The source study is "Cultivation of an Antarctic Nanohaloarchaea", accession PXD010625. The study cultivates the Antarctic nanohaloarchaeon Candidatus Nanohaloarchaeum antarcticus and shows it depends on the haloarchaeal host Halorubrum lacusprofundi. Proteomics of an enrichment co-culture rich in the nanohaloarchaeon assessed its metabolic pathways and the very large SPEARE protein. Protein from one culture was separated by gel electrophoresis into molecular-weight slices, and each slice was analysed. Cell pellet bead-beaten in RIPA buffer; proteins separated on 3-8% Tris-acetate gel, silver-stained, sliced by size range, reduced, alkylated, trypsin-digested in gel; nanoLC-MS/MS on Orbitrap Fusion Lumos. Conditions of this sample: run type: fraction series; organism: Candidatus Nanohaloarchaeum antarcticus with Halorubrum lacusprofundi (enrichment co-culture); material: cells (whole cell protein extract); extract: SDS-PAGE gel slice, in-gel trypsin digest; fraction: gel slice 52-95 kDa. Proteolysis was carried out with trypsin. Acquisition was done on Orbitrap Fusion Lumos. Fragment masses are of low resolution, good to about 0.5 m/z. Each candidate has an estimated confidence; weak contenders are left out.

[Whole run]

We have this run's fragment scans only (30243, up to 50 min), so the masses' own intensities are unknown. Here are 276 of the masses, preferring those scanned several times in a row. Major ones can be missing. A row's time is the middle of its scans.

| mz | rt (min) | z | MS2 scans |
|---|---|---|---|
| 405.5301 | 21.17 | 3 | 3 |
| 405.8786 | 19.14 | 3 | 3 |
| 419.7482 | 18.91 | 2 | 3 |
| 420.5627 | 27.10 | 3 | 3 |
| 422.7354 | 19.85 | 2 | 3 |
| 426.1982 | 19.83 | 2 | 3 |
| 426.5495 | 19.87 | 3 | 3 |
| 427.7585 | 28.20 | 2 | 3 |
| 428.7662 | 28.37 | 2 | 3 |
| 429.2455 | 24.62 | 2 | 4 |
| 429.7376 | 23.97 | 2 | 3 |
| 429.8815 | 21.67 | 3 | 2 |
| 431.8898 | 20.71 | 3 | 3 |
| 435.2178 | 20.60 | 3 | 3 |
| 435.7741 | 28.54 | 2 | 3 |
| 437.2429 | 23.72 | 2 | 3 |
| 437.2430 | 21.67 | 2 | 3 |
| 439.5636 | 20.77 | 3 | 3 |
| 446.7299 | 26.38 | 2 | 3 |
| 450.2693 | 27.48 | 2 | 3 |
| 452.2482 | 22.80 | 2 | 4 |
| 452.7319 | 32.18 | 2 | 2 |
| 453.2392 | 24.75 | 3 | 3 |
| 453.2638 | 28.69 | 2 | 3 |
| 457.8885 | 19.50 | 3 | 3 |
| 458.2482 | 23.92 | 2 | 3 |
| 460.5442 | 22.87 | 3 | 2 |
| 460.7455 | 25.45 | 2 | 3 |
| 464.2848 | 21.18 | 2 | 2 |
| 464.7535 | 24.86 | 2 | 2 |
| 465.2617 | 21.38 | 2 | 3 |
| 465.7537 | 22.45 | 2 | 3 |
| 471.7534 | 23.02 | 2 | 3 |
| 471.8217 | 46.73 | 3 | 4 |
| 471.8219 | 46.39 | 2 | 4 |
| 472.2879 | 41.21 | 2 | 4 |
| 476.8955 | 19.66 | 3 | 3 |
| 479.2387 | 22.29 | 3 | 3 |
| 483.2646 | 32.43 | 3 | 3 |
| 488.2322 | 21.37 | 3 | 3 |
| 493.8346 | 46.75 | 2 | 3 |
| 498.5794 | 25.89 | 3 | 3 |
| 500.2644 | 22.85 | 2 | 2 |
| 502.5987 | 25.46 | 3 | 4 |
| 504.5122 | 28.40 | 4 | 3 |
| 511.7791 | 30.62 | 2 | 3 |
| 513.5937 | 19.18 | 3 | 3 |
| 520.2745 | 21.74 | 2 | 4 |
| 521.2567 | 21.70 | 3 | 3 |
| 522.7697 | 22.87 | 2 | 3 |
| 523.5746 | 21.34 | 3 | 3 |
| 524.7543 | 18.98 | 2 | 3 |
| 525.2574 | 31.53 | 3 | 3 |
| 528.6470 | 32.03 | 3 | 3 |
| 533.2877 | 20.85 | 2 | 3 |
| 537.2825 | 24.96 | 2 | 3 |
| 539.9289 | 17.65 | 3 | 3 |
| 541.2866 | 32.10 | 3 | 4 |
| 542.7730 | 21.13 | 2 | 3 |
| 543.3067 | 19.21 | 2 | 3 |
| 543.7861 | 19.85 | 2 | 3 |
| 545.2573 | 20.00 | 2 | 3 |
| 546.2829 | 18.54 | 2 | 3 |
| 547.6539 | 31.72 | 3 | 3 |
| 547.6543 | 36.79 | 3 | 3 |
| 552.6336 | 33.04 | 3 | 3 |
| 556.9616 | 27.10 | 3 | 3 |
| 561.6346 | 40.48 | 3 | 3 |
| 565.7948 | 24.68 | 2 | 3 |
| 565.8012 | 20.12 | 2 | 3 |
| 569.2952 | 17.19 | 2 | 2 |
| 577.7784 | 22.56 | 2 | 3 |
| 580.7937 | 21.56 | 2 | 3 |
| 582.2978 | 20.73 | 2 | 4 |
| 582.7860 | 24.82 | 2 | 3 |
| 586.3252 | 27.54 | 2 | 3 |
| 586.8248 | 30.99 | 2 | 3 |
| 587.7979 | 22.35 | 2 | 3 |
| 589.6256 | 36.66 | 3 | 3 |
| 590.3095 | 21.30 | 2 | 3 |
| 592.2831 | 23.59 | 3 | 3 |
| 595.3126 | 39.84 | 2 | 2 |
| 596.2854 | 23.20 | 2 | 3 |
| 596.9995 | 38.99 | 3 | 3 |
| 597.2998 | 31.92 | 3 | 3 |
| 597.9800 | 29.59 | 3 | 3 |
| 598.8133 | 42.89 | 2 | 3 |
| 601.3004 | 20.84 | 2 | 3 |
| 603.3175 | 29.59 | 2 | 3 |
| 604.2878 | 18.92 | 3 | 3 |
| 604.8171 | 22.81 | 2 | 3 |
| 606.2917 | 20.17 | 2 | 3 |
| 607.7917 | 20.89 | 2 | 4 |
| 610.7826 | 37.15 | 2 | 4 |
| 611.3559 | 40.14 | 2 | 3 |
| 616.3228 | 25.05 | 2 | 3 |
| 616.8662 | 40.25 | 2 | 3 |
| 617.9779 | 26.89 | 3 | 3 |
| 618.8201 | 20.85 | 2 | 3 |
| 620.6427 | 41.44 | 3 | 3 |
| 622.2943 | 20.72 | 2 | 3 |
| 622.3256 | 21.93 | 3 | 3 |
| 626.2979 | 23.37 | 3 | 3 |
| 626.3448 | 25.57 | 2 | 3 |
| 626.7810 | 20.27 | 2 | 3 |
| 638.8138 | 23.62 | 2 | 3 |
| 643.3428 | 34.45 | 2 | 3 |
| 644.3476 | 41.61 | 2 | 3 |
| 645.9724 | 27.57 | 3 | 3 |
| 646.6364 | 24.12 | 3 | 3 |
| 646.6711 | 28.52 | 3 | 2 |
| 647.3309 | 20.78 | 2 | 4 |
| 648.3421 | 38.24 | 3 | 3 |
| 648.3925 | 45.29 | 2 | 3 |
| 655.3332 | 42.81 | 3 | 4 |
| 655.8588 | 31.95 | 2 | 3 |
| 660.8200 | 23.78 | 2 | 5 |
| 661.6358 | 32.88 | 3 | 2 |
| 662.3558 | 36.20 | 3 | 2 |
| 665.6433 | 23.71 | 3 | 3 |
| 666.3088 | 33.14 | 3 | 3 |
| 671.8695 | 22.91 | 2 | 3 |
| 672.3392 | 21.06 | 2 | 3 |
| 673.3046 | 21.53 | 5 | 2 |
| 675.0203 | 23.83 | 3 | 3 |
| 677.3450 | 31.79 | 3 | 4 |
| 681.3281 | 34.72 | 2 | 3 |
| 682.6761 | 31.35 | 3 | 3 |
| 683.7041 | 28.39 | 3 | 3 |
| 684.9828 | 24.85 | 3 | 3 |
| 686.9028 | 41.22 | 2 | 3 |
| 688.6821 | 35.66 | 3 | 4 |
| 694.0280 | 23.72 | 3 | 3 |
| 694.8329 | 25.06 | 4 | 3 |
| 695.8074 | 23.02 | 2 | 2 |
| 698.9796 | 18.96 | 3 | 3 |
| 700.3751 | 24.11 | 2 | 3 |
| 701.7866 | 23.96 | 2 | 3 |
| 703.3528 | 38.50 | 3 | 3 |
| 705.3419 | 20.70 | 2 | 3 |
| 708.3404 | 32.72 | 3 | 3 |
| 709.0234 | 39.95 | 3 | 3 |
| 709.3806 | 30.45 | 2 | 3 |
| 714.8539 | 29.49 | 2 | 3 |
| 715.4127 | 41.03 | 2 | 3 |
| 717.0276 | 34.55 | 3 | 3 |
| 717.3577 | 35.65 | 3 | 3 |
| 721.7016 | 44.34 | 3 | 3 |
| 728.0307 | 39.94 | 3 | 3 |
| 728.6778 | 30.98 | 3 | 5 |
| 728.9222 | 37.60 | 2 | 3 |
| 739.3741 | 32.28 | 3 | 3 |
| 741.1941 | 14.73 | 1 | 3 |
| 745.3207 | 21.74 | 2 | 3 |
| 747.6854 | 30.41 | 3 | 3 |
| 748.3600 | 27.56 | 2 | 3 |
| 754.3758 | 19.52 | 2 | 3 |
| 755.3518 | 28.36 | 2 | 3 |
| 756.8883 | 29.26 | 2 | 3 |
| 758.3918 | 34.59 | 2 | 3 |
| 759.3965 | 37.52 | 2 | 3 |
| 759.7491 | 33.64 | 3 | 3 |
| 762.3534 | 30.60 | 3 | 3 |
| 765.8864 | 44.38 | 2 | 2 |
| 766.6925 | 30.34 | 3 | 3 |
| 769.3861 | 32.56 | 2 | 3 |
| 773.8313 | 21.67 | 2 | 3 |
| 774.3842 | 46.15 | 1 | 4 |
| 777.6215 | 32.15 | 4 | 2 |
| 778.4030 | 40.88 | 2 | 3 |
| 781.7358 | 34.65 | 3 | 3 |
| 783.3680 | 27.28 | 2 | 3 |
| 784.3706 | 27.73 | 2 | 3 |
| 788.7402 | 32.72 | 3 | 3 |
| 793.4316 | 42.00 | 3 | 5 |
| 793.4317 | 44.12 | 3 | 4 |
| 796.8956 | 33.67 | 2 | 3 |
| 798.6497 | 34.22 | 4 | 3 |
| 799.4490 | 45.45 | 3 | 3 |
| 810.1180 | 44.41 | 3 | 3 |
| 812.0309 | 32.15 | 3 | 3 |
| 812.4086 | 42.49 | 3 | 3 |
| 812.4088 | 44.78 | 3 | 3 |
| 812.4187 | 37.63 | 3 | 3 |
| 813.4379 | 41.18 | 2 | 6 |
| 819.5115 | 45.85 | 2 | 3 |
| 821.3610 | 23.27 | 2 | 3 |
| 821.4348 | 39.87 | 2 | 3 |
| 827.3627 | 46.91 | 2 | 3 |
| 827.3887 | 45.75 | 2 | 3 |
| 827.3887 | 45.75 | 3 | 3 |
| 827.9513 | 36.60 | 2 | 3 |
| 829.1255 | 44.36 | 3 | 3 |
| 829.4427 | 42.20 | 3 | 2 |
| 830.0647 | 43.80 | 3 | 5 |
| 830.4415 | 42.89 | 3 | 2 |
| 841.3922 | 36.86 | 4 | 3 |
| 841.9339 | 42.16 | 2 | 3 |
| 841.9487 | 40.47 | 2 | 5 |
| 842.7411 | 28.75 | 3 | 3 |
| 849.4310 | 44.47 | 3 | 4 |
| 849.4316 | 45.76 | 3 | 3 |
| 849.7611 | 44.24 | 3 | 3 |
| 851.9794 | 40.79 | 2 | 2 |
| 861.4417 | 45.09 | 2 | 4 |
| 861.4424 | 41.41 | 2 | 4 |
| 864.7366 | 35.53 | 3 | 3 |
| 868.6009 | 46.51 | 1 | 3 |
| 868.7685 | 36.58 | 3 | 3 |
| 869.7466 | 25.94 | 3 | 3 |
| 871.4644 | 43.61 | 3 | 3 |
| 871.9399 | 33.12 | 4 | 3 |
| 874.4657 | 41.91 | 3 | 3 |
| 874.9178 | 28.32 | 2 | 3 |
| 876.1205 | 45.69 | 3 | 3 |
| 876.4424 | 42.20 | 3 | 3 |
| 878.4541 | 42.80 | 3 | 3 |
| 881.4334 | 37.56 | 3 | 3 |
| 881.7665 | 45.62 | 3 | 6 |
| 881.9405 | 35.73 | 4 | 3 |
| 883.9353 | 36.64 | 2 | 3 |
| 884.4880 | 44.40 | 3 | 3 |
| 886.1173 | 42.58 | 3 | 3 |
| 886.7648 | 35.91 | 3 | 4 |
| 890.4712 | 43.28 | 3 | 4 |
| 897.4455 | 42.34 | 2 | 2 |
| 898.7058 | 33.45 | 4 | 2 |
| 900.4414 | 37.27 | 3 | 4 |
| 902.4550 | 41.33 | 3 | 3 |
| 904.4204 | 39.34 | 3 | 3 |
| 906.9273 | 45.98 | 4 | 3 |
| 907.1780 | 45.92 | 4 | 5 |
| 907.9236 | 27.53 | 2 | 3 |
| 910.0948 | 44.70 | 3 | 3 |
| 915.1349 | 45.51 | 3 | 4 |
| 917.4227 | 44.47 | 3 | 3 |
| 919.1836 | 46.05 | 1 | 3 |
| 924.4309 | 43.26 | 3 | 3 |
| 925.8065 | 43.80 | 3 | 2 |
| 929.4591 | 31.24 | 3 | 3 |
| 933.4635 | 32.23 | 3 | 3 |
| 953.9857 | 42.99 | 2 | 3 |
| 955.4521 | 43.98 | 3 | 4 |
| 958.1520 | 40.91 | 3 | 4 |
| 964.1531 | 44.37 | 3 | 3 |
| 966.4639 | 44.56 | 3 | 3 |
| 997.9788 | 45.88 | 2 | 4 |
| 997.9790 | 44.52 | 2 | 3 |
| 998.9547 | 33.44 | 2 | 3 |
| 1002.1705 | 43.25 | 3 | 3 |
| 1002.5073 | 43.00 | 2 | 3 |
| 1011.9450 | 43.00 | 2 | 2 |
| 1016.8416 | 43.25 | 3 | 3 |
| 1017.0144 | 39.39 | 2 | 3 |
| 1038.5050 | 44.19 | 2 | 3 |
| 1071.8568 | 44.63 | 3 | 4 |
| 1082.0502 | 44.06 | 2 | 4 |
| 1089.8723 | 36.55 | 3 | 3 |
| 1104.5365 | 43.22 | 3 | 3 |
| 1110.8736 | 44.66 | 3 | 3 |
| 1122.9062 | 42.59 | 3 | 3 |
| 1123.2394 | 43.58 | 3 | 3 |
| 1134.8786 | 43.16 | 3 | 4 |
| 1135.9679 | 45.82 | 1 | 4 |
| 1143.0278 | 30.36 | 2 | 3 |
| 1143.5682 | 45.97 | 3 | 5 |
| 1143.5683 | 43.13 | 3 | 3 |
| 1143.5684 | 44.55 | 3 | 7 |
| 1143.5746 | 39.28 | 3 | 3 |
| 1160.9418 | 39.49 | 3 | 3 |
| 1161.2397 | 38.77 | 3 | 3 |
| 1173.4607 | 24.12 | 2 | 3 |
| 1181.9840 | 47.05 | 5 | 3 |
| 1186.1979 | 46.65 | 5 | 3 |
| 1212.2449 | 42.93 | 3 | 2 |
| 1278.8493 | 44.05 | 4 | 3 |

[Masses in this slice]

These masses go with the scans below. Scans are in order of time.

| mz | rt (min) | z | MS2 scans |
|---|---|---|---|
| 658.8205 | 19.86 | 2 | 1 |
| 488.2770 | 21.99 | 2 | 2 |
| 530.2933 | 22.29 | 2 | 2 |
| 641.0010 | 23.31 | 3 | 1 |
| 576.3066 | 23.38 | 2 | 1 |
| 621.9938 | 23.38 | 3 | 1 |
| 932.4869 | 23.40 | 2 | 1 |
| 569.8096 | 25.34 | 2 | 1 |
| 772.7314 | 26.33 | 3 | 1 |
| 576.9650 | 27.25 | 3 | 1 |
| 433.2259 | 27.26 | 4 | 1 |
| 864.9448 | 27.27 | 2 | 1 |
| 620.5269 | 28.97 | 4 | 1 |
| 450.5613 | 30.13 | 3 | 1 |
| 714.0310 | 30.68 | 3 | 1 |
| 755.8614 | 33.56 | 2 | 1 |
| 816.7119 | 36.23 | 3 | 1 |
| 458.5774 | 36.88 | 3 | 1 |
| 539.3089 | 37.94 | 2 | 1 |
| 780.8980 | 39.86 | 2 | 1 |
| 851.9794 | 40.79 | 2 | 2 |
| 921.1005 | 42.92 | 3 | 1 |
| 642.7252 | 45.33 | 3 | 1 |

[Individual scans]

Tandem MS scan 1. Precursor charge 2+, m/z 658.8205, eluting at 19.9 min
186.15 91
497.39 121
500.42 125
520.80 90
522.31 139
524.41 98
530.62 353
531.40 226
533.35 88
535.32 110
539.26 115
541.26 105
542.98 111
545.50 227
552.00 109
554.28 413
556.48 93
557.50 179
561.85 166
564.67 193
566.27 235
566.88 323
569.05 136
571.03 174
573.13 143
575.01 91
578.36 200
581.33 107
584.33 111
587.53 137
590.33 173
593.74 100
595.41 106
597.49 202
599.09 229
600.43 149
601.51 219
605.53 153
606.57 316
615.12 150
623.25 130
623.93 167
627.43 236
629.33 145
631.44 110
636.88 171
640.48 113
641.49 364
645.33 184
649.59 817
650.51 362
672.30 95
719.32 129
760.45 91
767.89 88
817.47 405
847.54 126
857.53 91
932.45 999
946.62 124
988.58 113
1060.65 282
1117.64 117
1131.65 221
Explained peaks: 186.15 (b2); 500.42 (b5); 530.62 (y9(2+)); 539.26 (b6-18); 557.50 (b6 or y10-18(2+)); 627.43 (y5-18); 645.33 (y5); 649.59 (prec-18(2+)); 672.30 (b7); 760.45 (y6); 817.47 (y7); 932.45 (y8); 1060.65 (y9); 1131.65 (y10)
Call: ANAKDGDYVHAR, probability 99%

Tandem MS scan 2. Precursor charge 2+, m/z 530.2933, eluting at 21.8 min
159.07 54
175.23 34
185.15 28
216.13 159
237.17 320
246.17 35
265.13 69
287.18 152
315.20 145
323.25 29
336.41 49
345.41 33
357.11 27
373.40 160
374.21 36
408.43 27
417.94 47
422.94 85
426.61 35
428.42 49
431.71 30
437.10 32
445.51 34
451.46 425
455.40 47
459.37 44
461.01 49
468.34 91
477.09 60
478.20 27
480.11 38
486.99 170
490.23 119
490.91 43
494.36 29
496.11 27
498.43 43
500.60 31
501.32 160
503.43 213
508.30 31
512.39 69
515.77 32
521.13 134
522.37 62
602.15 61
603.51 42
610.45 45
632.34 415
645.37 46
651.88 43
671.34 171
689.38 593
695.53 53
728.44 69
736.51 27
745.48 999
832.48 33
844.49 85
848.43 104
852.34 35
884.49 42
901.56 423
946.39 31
Explained peaks: 159.07 (b2); 175.23 (y1); 216.13 (b3); 246.17 (y2); 287.18 (a4); 315.20 (b4); 373.40 (y6(2+)); 422.94 (y7(2+)); 428.42 (b5); 451.46 (y8(2+)); 486.99 (y9(2+)); 503.43 (y4); 521.13 (prec-18(2+)); 632.34 (y5); 728.44 (y6-17); 745.48 (y6); 844.49 (y7); 884.49 (y8-17); 901.56 (y8)
Call: SAGVLEEKAR, probability 99%

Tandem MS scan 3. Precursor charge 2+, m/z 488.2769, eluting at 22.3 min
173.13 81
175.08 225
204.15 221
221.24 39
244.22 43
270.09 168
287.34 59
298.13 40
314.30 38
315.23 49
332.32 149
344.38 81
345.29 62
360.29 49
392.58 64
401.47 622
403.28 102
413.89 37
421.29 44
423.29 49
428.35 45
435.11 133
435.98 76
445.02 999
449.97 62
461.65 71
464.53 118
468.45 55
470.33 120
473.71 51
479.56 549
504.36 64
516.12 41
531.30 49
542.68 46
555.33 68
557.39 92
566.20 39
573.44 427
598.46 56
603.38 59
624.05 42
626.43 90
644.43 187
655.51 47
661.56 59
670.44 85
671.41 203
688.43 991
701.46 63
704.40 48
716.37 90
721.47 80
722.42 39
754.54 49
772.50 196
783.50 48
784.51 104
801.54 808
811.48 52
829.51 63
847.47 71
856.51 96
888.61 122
Explained peaks: 175.08 (b2); 204.15 (y2); 270.09 (b3-18); 287.34 (y5(2+)); 315.23 (y3-17); 332.32 (y3); 401.47 (y7(2+)); 403.28 (b4); 428.35 (y4-17); 445.02 (y8(2+)); 479.56 (prec-18(2+)); 531.30 (b5); 573.44 (y5); 626.43 (b6-18); 644.43 (b6); 670.44 (y6-18); 671.41 (y6-17); 688.43 (y6); 754.54 (b7-18); 772.50 (b7); 783.50 (y7-18); 784.51 (y7-17); 801.54 (y7); 811.48 (b8-18); 829.51 (b8); 888.61 (y8)
Call: SSLDKLQGK, probability 99%

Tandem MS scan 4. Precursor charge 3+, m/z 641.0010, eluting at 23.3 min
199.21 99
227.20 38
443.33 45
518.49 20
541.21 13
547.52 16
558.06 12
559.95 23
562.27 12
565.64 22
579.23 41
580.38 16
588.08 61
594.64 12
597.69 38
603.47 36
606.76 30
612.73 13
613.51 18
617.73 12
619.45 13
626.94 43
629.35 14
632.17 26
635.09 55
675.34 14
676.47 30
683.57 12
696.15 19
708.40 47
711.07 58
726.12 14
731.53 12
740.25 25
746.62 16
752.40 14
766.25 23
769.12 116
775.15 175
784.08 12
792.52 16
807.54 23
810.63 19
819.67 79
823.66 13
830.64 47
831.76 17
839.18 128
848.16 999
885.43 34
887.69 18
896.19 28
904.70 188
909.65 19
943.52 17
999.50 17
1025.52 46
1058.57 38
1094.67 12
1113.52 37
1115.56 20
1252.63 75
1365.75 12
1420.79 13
Explained peaks: 199.21 (a2); 227.20 (b2); 443.33 (y4); 603.47 (y16(3+)); 635.09 (prec-18(3+)); 676.47 (y11(2+)); 769.12 (y13(2+)); 819.67 (y14(2+)); 839.18 (y15-18(2+)); 848.16 (y15(2+)); 904.70 (y16(2+))
Call: LLGTGQSQLRDD[+57.0215]HPAKQ, probability 50%; or LLGTGQSQLRD[+57.0215]DHPAKQ, probability 10%; or LLGTGQSQLRDDH[+57.0215]PAKQ, probability 10%
Too few site-determining ions to place the modification firmly.

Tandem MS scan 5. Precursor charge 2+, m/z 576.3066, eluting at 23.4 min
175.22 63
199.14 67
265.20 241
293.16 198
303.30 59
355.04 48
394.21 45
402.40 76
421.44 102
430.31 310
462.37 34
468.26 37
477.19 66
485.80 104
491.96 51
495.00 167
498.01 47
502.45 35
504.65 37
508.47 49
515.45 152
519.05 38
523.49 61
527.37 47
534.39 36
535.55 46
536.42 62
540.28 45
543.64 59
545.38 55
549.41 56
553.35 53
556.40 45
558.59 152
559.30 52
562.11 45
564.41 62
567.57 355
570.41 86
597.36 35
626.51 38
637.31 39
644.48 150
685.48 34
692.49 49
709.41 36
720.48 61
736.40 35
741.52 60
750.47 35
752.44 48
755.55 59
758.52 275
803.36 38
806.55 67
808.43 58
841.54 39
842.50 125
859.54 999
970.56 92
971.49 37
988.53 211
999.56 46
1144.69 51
Explained peaks: 175.22 (y1); 265.20 (a2); 293.16 (b2); 303.30 (y2); 394.21 (b3); 402.40 (y3); 421.44 (y7-18(2+)); 430.31 (y7(2+)); 485.80 (y8-18(2+)); 495.00 (y8(2+)); 515.45 (y4); 567.57 (prec-18(2+)); 626.51 (y5-18); 637.31 (b5); 644.48 (y5); 741.52 (y6-17); 750.47 (b6); 758.52 (y6); 841.54 (y7-18); 842.50 (y7-17); 859.54 (y7); 970.56 (y8-18); 988.53 (y8)
Call: YETNELVKR, probability 99%

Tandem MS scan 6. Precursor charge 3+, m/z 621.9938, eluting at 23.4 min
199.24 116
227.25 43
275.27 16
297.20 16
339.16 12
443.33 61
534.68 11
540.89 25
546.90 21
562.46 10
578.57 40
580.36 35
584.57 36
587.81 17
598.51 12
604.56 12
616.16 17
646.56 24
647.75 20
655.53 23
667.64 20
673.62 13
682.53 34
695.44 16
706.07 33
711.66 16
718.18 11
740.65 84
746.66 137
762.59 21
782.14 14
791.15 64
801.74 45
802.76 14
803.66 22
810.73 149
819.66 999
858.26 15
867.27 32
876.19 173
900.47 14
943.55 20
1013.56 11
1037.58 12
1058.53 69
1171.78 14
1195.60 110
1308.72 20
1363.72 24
Explained peaks: 199.24 (a2); 227.25 (b2); 443.33 (y4); 546.90 (y15(3+)); 580.36 (y5); 584.57 (y16(3+)); 740.65 (y13(2+)); 791.15 (y14(2+)); 810.73 (y15-18(2+) or y7); 819.66 (y15(2+)); 876.19 (y16(2+))
Call: LLGTGQSQLRDDHPAKQ, probability 99%

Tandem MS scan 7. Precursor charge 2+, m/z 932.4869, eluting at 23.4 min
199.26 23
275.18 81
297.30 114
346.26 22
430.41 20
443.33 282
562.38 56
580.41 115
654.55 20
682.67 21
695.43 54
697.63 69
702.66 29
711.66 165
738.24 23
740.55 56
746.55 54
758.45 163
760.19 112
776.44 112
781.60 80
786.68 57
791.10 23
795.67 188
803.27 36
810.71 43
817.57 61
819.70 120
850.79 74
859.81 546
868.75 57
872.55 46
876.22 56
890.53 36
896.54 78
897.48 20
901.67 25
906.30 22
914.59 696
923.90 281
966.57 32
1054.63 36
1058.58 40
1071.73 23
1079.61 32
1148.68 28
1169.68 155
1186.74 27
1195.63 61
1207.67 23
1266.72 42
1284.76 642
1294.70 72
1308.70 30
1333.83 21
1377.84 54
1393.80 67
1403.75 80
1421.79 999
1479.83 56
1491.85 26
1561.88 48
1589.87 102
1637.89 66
Same neutral mass as scan 6, in a different charge state and at about the same time. The peaks in common include that scan's y4, y5, y13(2+), y14(2+), y15(2+) and y16(2+).
Explained peaks: 199.26 (a2); 275.18 (y2); 346.26 (y3); 443.33 (y4); 562.38 (y5-18); 580.41 (y5); 695.43 (y6); 711.66 (b13(2+)); 740.55 (y13(2+)); 760.19 (b14(2+)); 791.10 (y14(2+)); 795.67 (b15(2+)); 819.70 (y15(2+)); 859.81 (b16(2+)); 876.22 (y16(2+)); 966.57 (y8); 1054.63 (b10); 1079.61 (y9); 1169.68 (b11); 1207.67 (y10); 1266.72 (b12-18); 1284.76 (b12); 1294.70 (y11); 1393.80 (a13); 1403.75 (b13-18); 1421.79 (b13); 1479.83 (y13); 1561.88 (a15); 1589.87 (b15); 1637.89 (y15)
Call: LLGTGQSQLRDDHPAKQ, probability 99%

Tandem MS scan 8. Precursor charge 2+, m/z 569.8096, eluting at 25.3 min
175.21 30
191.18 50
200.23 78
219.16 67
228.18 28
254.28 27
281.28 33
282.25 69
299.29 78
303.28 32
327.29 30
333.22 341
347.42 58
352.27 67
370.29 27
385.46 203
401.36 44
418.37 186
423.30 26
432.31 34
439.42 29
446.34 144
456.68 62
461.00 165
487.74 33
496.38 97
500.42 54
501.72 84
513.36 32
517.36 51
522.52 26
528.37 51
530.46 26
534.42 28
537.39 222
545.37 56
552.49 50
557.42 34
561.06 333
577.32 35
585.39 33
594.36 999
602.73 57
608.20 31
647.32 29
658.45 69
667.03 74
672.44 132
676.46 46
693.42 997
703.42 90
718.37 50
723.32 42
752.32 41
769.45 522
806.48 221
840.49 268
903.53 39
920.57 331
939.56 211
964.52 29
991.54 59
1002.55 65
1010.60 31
Explained peaks: 175.21 (y1); 191.18 (a2); 219.16 (b2); 303.28 (y2); 333.22 (b3); 418.37 (a4); 423.30 (y3-17); 446.34 (b4); 461.00 (y8(2+)); 496.38 (y9(2+)); 517.36 (a5); 528.37 (b5-17); 537.39 (y4); 545.37 (b5); 561.06 (prec-18(2+)); 577.32 (y5-17); 585.39 (b6-17); 594.36 (y5); 676.46 (y6-17); 693.42 (y6); 806.48 (y7); 903.53 (y8-17); 920.57 (y8); 964.52 (b9); 991.54 (y9)
Call: FANIVGPHQR, probability 99%

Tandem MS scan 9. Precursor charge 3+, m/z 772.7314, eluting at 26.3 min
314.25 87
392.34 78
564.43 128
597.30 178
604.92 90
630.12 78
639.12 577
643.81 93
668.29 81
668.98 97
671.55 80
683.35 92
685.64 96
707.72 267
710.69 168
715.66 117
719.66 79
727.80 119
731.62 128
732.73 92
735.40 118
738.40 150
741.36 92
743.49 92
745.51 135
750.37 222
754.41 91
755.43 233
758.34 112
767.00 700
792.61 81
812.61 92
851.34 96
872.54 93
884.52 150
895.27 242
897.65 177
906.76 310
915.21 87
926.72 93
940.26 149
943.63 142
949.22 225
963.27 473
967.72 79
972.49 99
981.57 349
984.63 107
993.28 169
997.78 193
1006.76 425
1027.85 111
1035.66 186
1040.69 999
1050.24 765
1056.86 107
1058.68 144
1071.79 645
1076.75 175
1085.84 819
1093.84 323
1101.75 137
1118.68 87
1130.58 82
Explained peaks: 314.25 (b3); 392.34 (y4); 639.12 (y11(2+)); 671.55 (b17(3+)); 767.00 (prec-18(3+)); 812.61 (b7); 895.27 (y15(2+)); 906.76 (b15(2+)); 963.27 (b16(2+)); 1006.76 (b17(2+)); 1040.69 (b9); 1050.24 (b18(2+)); 1085.84 (b19(2+))
Call: LAEVDRQIDQEREQTLSSAK, probability 99%

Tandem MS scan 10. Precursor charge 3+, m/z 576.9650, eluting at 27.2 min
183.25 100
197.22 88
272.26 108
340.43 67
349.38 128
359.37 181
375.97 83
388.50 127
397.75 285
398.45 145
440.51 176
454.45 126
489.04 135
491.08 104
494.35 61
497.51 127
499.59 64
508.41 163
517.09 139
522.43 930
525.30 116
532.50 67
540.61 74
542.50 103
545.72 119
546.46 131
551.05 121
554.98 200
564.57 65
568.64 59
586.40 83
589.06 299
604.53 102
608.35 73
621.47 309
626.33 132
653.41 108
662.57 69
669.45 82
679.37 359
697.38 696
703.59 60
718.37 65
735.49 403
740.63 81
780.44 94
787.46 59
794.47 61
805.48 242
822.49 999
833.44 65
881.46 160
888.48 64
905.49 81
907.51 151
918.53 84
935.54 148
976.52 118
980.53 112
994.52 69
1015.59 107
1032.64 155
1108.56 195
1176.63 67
Explained peaks: 349.38 (b6(2+)); 359.37 (y3); 397.75 (b7(2+)); 454.45 (b8(2+)); 489.04 (b9-18(2+)); 517.09 (y9(2+)); 522.43 (y4); 525.30 (b4); 554.98 (b10(2+)); 604.53 (b11(2+)); 608.35 (b5-18); 621.47 (y5); 626.33 (b5); 662.57 (y12-18(2+)); 679.37 (b6-18); 697.38 (b6); 718.37 (y6-17); 735.49 (y6); 794.47 (b7); 805.48 (y7-17); 822.49 (y7); 907.51 (b8); 918.53 (y8-17); 935.54 (y8); 976.52 (b9-18); 994.52 (b9); 1015.59 (y9-17); 1032.64 (y9); 1108.56 (b10)
Call: SYHHTAPISNVYALR, probability 99%

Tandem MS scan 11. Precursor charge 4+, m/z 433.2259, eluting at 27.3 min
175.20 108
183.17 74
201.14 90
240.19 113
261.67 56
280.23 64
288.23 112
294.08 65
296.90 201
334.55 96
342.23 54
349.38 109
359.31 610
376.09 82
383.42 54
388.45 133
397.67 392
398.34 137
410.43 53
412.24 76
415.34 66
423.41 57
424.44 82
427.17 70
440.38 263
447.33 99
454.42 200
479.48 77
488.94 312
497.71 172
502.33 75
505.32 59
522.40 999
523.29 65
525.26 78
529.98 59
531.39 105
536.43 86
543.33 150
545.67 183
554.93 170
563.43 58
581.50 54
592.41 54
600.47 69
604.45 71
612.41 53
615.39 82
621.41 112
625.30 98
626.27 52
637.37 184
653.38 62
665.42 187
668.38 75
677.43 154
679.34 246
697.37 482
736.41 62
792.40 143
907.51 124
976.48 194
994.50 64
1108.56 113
Explained peaks: 175.20 (y1); 261.67 (y4(2+)); 288.23 (y2); 342.23 (y3-17); 349.38 (b6(2+)); 359.31 (y3); 397.67 (b7(2+)); 454.42 (b8(2+)); 488.94 (b9-18(2+)); 497.71 (b9(2+)); 505.32 (y4-17); 522.40 (y4); 523.29 (y4 M+1); 525.26 (b4); 543.33 (y10-18(2+)); 554.93 (b10(2+)); 621.41 (y5); 679.34 (b6-18); 697.37 (b6); 907.51 (b8); 976.48 (b9-18); 994.50 (b9); 1108.56 (b10)
Call: SYHHTAPISNVYALR with an M+1 precursor, probability 99%

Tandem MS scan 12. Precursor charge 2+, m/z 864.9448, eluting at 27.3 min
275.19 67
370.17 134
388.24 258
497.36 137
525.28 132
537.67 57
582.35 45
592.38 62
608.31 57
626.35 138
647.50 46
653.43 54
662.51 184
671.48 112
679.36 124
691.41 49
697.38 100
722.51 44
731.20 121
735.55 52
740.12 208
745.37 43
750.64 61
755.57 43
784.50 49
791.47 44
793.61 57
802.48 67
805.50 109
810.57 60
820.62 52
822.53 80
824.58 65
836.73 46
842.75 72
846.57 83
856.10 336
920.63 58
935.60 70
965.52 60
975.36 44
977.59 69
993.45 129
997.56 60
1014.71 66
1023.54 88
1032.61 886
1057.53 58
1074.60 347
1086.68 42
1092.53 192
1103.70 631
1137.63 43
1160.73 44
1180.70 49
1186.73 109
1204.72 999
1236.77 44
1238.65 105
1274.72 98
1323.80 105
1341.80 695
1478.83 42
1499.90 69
The same neutral mass as scan 10, in a different charge state and at about the same time. Shared peaks include scan 10's b4, b5, b6, y6, y7, y8 and y9.
Explained peaks: 370.17 (b3-18); 388.24 (b3); 497.36 (a4); 525.28 (b4); 608.31 (b5-18); 626.35 (b5); 662.51 (y12-18(2+)); 671.48 (y12(2+)); 679.36 (b6-18); 697.38 (b6); 731.20 (y13-18(2+)); 735.55 (y6); 740.12 (y13(2+)); 805.50 (y7-17); 822.53 (y7); 856.10 (prec-18(2+)); 935.60 (y8); 1014.71 (y9-18); 1032.61 (y9); 1086.68 (y10-17); 1103.70 (y10); 1186.73 (y11-18); 1204.72 (y11); 1323.80 (y12-18); 1341.80 (y12); 1478.83 (y13)
Call: SYHHTAPISNVYALR, probability 99%

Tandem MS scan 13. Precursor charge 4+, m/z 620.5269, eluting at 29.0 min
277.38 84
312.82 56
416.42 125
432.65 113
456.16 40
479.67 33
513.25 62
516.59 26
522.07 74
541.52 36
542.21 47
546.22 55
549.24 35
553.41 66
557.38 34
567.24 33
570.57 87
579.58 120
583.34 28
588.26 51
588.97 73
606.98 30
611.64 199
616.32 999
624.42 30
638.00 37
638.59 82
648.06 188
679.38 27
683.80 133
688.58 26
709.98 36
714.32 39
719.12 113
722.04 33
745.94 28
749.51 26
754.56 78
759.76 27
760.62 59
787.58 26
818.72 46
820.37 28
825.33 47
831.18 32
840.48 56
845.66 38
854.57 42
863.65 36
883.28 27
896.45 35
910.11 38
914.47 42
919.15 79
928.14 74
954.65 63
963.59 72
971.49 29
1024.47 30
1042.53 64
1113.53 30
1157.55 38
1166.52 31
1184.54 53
Explained peaks: 277.38 (y5(2+)); 416.42 (y4); 432.65 (y12(3+)); 549.24 (b5-18); 553.41 (y5); 567.24 (b5); 579.58 (y11(2+)); 624.42 (y6); 648.06 (y12(2+)); 683.80 (y19(3+) or y13(2+)); 714.32 (b6); 719.12 (y14(2+) or b13(2+)); 840.48 (y8); 896.45 (b8-18); 914.47 (b8); 928.14 (b17(2+)); 963.59 (b18(2+)); 971.49 (y9); 1113.53 (b10); 1157.55 (y11); 1184.54 (b11)
Call: EADNHFEAQAAHDAMSEAHGALR with an M+1 precursor, probability 80%; or EADNHFEAQAAHDAM[+15.9949]AEAHGALR with an M+1 precursor, probability 15%
Different peptides fit this precursor.

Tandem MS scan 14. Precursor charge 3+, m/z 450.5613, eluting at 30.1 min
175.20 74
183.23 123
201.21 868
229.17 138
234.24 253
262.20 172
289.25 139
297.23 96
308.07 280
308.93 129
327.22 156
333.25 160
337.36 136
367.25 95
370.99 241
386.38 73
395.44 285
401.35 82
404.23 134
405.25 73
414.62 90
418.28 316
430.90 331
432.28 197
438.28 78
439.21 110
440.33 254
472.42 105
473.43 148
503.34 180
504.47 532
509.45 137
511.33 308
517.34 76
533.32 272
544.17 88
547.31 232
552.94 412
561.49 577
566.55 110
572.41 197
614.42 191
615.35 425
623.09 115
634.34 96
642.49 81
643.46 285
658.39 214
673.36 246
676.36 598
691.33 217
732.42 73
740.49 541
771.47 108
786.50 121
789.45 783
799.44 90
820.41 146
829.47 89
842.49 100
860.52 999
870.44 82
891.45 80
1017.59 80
Explained peaks: 201.21 (a2); 229.17 (b2); 386.38 (y6-18(2+)); 395.44 (y6(2+)); 430.90 (y7(2+)); 432.28 (y3); 504.47 (y8(2+)); 547.31 (y4); 561.49 (y9(2+)); 658.39 (y5-18); 676.36 (y5); 771.47 (y6-18); 789.45 (y6); 842.49 (y7-18); 860.52 (y7)
Call: DLNFALEDREK, probability 99%

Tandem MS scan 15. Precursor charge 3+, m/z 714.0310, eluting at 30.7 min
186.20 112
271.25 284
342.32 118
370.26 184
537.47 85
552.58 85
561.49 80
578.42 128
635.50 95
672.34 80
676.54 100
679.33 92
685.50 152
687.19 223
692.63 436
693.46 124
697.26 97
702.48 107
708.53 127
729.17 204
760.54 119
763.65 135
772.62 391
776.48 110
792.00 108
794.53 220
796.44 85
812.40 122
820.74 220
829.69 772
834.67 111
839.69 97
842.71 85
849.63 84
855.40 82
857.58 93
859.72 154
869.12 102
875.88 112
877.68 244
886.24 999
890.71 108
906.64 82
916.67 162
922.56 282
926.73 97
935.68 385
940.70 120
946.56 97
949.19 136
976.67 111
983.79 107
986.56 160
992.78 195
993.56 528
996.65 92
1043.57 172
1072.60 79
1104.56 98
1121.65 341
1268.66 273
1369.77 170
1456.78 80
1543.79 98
Explained peaks: 271.25 (b3); 342.32 (a4); 370.26 (b4); 561.49 (y9(2+)); 578.42 (y4); 685.50 (y11(2+)); 693.46 (y5); 729.17 (y12(2+)); 772.62 (y13(2+)); 776.48 (y6-18); 794.53 (y6); 829.69 (y14(2+)); 886.24 (y15(2+)); 922.56 (y7); 926.73 (y16-18(2+)); 935.68 (y16(2+)); 983.79 (b18(2+) or y17-18(2+)); 992.78 (y17(2+)); 993.56 (y8); 1121.65 (y9); 1268.66 (y10); 1369.77 (y11); 1456.78 (y12); 1543.79 (y13)
Call: GVNVINSSTFQAQTDFQKR, probability 99%

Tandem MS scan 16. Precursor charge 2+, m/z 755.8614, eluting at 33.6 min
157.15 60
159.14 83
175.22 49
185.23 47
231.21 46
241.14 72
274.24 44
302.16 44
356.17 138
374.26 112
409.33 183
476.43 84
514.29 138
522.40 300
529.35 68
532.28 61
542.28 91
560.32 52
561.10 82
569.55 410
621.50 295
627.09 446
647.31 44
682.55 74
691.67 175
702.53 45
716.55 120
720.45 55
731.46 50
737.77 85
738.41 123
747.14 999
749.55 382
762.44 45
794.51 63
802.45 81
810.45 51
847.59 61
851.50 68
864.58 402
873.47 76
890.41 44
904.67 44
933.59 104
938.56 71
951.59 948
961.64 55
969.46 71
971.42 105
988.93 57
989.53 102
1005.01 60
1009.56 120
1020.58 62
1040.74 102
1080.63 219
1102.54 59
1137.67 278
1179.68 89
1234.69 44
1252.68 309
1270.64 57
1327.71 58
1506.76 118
Explained peaks: 157.15 (y1-18); 159.14 (imm(W)); 175.22 (y1); 231.21 (a2); 241.14 (b2-18); 356.17 (b3-18); 374.26 (b3); 409.33 (y3); 476.43 (y8(2+)); 522.40 (y4); 532.28 (a4); 542.28 (b4-18); 560.32 (b4); 569.55 (y9(2+)); 621.50 (y5); 627.09 (y10(2+)); 647.31 (b5); 682.55 (y11-18(2+)); 691.67 (y11(2+)); 731.46 (y6-18); 747.14 (prec-18(2+)); 749.55 (y6); 762.44 (b6); 847.59 (y7-17); 864.58 (y7); 873.47 (b7-17); 890.41 (b7); 933.59 (y8-18); 951.59 (y8); 971.42 (b8-18); 989.53 (b8); 1102.54 (b9); 1137.67 (y9); 1234.69 (y10-18); 1252.68 (y10)
Call: EEDWSDKVLSFR, probability 99%

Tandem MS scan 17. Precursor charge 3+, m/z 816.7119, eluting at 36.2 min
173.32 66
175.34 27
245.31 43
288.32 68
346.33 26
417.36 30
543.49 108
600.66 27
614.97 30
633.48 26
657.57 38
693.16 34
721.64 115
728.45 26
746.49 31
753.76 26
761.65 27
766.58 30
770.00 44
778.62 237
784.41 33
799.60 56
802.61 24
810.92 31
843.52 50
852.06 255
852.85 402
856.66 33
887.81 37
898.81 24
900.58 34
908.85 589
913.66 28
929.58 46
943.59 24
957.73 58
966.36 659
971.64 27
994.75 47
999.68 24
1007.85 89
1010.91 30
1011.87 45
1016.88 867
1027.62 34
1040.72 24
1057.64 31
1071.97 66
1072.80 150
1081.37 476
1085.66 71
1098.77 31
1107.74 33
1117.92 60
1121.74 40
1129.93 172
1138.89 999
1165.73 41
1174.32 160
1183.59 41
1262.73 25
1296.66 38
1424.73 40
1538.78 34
Explained peaks: 173.32 (b2); 175.34 (y1); 288.32 (b3); 417.36 (b4); 543.49 (y7(2+)); 633.48 (b6); 657.57 (y9(2+)); 693.16 (y10(2+)); 721.64 (y11(2+)); 728.45 (b7-18); 746.49 (b7); 766.58 (y5); 778.62 (y12(2+)); 852.06 (y13(2+)); 908.85 (y14(2+)); 929.58 (y6); 966.36 (y15(2+)); 1007.85 (y16-18(2+)); 1016.88 (y16(2+)); 1081.37 (y17(2+)); 1085.66 (y7); 1129.93 (y18-18(2+)); 1138.89 (y18(2+)); 1174.32 (y19(2+))
Call: TADETDLFNGALDRYNWQYR, probability 99%

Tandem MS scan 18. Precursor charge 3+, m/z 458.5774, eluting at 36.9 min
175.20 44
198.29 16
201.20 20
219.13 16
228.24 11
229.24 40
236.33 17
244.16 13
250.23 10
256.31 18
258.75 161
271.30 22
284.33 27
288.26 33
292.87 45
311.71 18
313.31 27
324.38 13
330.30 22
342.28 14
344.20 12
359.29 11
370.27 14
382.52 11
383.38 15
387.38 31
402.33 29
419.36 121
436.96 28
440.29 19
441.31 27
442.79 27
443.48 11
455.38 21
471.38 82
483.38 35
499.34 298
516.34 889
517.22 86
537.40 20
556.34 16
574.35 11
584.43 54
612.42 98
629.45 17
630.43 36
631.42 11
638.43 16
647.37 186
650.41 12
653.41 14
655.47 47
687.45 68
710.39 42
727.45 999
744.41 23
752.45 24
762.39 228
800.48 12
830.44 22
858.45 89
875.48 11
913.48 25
Explained peaks: 175.20 (y1); 258.75 (y4(2+)); 271.30 (y2-17); 288.26 (y2); 313.31 (b3); 402.33 (y3-17); 419.36 (y3); 471.38 (a4); 499.34 (b4); 516.34 (y4); 517.22 (y4 M+1); 612.42 (b5); 647.37 (y5); 710.39 (b6-17); 727.45 (b6); 744.41 (y6-18); 762.39 (y6); 858.45 (b7)
Call: RVGWLDMPMLR, probability 99%

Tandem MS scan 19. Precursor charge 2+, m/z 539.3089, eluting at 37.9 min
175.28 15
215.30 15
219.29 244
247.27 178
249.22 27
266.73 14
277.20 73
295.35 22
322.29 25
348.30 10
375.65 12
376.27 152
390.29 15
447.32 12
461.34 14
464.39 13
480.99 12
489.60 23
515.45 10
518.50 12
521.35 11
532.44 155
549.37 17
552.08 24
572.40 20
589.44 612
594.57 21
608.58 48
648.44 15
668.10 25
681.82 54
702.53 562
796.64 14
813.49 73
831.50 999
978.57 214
Explained peaks: 219.29 (a2); 247.27 (b2); 295.35 (y5(2+)); 322.29 (y2); 348.30 (a3); 376.27 (b3); 532.44 (y4); 589.44 (y5); 702.53 (y6); 813.49 (y7-18); 831.50 (y7); 978.57 (y8)
Call: VFEIGPIFR, probability 99%

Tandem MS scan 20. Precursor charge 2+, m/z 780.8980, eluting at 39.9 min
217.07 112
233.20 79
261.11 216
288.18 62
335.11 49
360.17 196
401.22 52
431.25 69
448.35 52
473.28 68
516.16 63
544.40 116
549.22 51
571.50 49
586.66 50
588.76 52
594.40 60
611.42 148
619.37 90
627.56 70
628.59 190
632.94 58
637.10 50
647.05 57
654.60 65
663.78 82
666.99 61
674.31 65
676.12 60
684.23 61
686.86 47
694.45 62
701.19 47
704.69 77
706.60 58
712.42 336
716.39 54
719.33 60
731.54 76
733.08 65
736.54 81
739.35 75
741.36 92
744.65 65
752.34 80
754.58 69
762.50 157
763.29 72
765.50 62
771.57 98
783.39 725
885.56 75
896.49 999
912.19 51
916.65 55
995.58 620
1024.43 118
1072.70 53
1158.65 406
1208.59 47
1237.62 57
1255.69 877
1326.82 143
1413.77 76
Explained peaks: 217.07 (b2-18); 288.18 (b3-18); 335.11 (y2); 431.25 (y3-17); 448.35 (y3); 594.40 (y4-17); 611.42 (y4); 619.37 (y10-18(2+)); 628.59 (y10(2+)); 663.78 (y11(2+)); 694.45 (y5-18); 712.42 (y5); 765.50 (y6-18); 783.39 (y6); 896.49 (y7); 995.58 (y8); 1158.65 (y9); 1208.59 (b11-18); 1237.62 (y10-18); 1255.69 (y10); 1326.82 (y11); 1413.77 (y12)
Call: FSAPYVLATYLC[+57.0215]R, probability 99%

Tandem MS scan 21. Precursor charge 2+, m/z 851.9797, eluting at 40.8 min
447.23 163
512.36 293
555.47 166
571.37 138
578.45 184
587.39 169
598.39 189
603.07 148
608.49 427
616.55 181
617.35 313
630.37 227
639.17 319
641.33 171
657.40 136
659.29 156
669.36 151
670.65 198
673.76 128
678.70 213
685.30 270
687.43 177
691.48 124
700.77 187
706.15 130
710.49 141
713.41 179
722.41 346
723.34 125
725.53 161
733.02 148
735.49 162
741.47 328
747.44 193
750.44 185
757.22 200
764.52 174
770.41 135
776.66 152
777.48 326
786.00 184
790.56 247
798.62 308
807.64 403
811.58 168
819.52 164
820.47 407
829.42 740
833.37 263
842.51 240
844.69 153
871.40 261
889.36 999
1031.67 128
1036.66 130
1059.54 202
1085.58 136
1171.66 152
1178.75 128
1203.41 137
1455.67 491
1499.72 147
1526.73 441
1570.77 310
Explained peaks: no assignments
Call: unassigned

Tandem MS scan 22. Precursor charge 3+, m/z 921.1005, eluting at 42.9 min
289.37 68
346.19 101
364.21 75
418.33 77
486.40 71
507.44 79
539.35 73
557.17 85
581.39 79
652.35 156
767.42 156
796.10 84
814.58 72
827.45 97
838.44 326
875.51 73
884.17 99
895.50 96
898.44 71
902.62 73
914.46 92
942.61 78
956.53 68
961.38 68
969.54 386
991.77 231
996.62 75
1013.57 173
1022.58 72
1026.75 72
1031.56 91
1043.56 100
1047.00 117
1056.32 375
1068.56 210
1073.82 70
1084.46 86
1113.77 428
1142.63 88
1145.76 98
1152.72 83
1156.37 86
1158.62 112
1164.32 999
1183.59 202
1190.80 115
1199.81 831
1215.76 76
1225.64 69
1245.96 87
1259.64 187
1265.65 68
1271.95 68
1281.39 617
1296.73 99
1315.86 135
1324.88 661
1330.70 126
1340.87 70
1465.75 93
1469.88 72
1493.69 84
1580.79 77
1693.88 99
Explained peaks: 289.37 (y3); 346.19 (b3-18); 364.21 (b3); 418.33 (y4); 581.39 (y5); 652.35 (y6); 767.42 (y7); 838.44 (y8); 969.54 (y9); 991.77 (y18(2+)); 996.62 (b9); 1056.32 (y19(2+)); 1068.56 (y10); 1113.77 (y20(2+)); 1164.32 (y21(2+)); 1183.59 (y11); 1190.80 (y22-18(2+)); 1199.81 (y22(2+)); 1265.65 (b11); 1281.39 (y23(2+)); 1296.73 (y12); 1315.86 (y24-18(2+)); 1324.88 (y24(2+)); 1465.75 (b13); 1693.88 (b15)
Call: ISYATDESELREALDVMADAYEAAK, probability 99%

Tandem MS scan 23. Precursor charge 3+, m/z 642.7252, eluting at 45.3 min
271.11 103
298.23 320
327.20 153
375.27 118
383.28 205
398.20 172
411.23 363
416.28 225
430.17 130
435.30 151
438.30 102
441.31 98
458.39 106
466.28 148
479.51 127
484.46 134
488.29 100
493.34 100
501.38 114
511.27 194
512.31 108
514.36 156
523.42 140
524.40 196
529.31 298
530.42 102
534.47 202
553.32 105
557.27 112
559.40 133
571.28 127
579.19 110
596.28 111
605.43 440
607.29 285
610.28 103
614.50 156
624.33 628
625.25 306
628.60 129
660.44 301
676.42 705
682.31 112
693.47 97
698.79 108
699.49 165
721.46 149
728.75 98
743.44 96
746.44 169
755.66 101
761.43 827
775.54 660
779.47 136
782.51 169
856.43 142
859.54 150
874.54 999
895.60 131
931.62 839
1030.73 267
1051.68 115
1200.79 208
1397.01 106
Explained peaks: 327.20 (b4-18); 398.20 (b5-18); 416.28 (b5); 435.30 (y3); 501.38 (a6); 511.27 (b6-18); 529.31 (b6); 530.42 (b6 M+1); 534.47 (y4); 605.43 (y5); 676.42 (y6); 755.66 (y15(2+)); 775.54 (y7); 782.51 (b9); 874.54 (y8); 895.60 (b10); 931.62 (y9); 1030.73 (y10); 1051.68 (b12); 1200.79 (y12); 1397.01 (y14)
Call: ATTAAIPVGLVGVVAAVFLR with an M+1 precursor, probability 99%

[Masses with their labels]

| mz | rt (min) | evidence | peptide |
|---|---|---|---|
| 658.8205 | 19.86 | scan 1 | ANAKDGDYVHAR |
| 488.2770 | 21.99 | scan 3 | SSLDKLQGK |
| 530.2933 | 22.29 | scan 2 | SAGVLEEKAR |
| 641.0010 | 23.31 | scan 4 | LLGTGQSQLRDD[+57.0215]HPAKQ (only a guess) |
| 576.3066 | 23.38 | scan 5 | YETNELVKR |
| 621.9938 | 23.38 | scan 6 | LLGTGQSQLRDDHPAKQ |
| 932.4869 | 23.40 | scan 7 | LLGTGQSQLRDDHPAKQ |
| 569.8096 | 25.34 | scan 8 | FANIVGPHQR |
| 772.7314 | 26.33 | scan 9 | LAEVDRQIDQEREQTLSSAK |
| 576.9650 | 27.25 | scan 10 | SYHHTAPISNVYALR |
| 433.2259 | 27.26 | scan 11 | SYHHTAPISNVYALR with an M+1 precursor |
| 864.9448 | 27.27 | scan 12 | SYHHTAPISNVYALR |
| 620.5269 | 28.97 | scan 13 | EADNHFEAQAAHDAMSEAHGALR with an M+1 precursor (uncertain) |
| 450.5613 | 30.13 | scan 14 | DLNFALEDREK |
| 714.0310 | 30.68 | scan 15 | GVNVINSSTFQAQTDFQKR |
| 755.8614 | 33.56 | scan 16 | EEDWSDKVLSFR |
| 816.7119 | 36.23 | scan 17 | TADETDLFNGALDRYNWQYR |
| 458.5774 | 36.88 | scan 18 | RVGWLDMPMLR |
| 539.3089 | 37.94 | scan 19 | VFEIGPIFR |
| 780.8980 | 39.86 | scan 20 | FSAPYVLATYLC[+57.0215]R |
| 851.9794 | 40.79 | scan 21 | unassigned |
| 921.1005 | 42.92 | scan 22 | ISYATDESELREALDVMADAYEAAK |
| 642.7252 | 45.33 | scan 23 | ATTAAIPVGLVGVVAAVFLR with an M+1 precursor |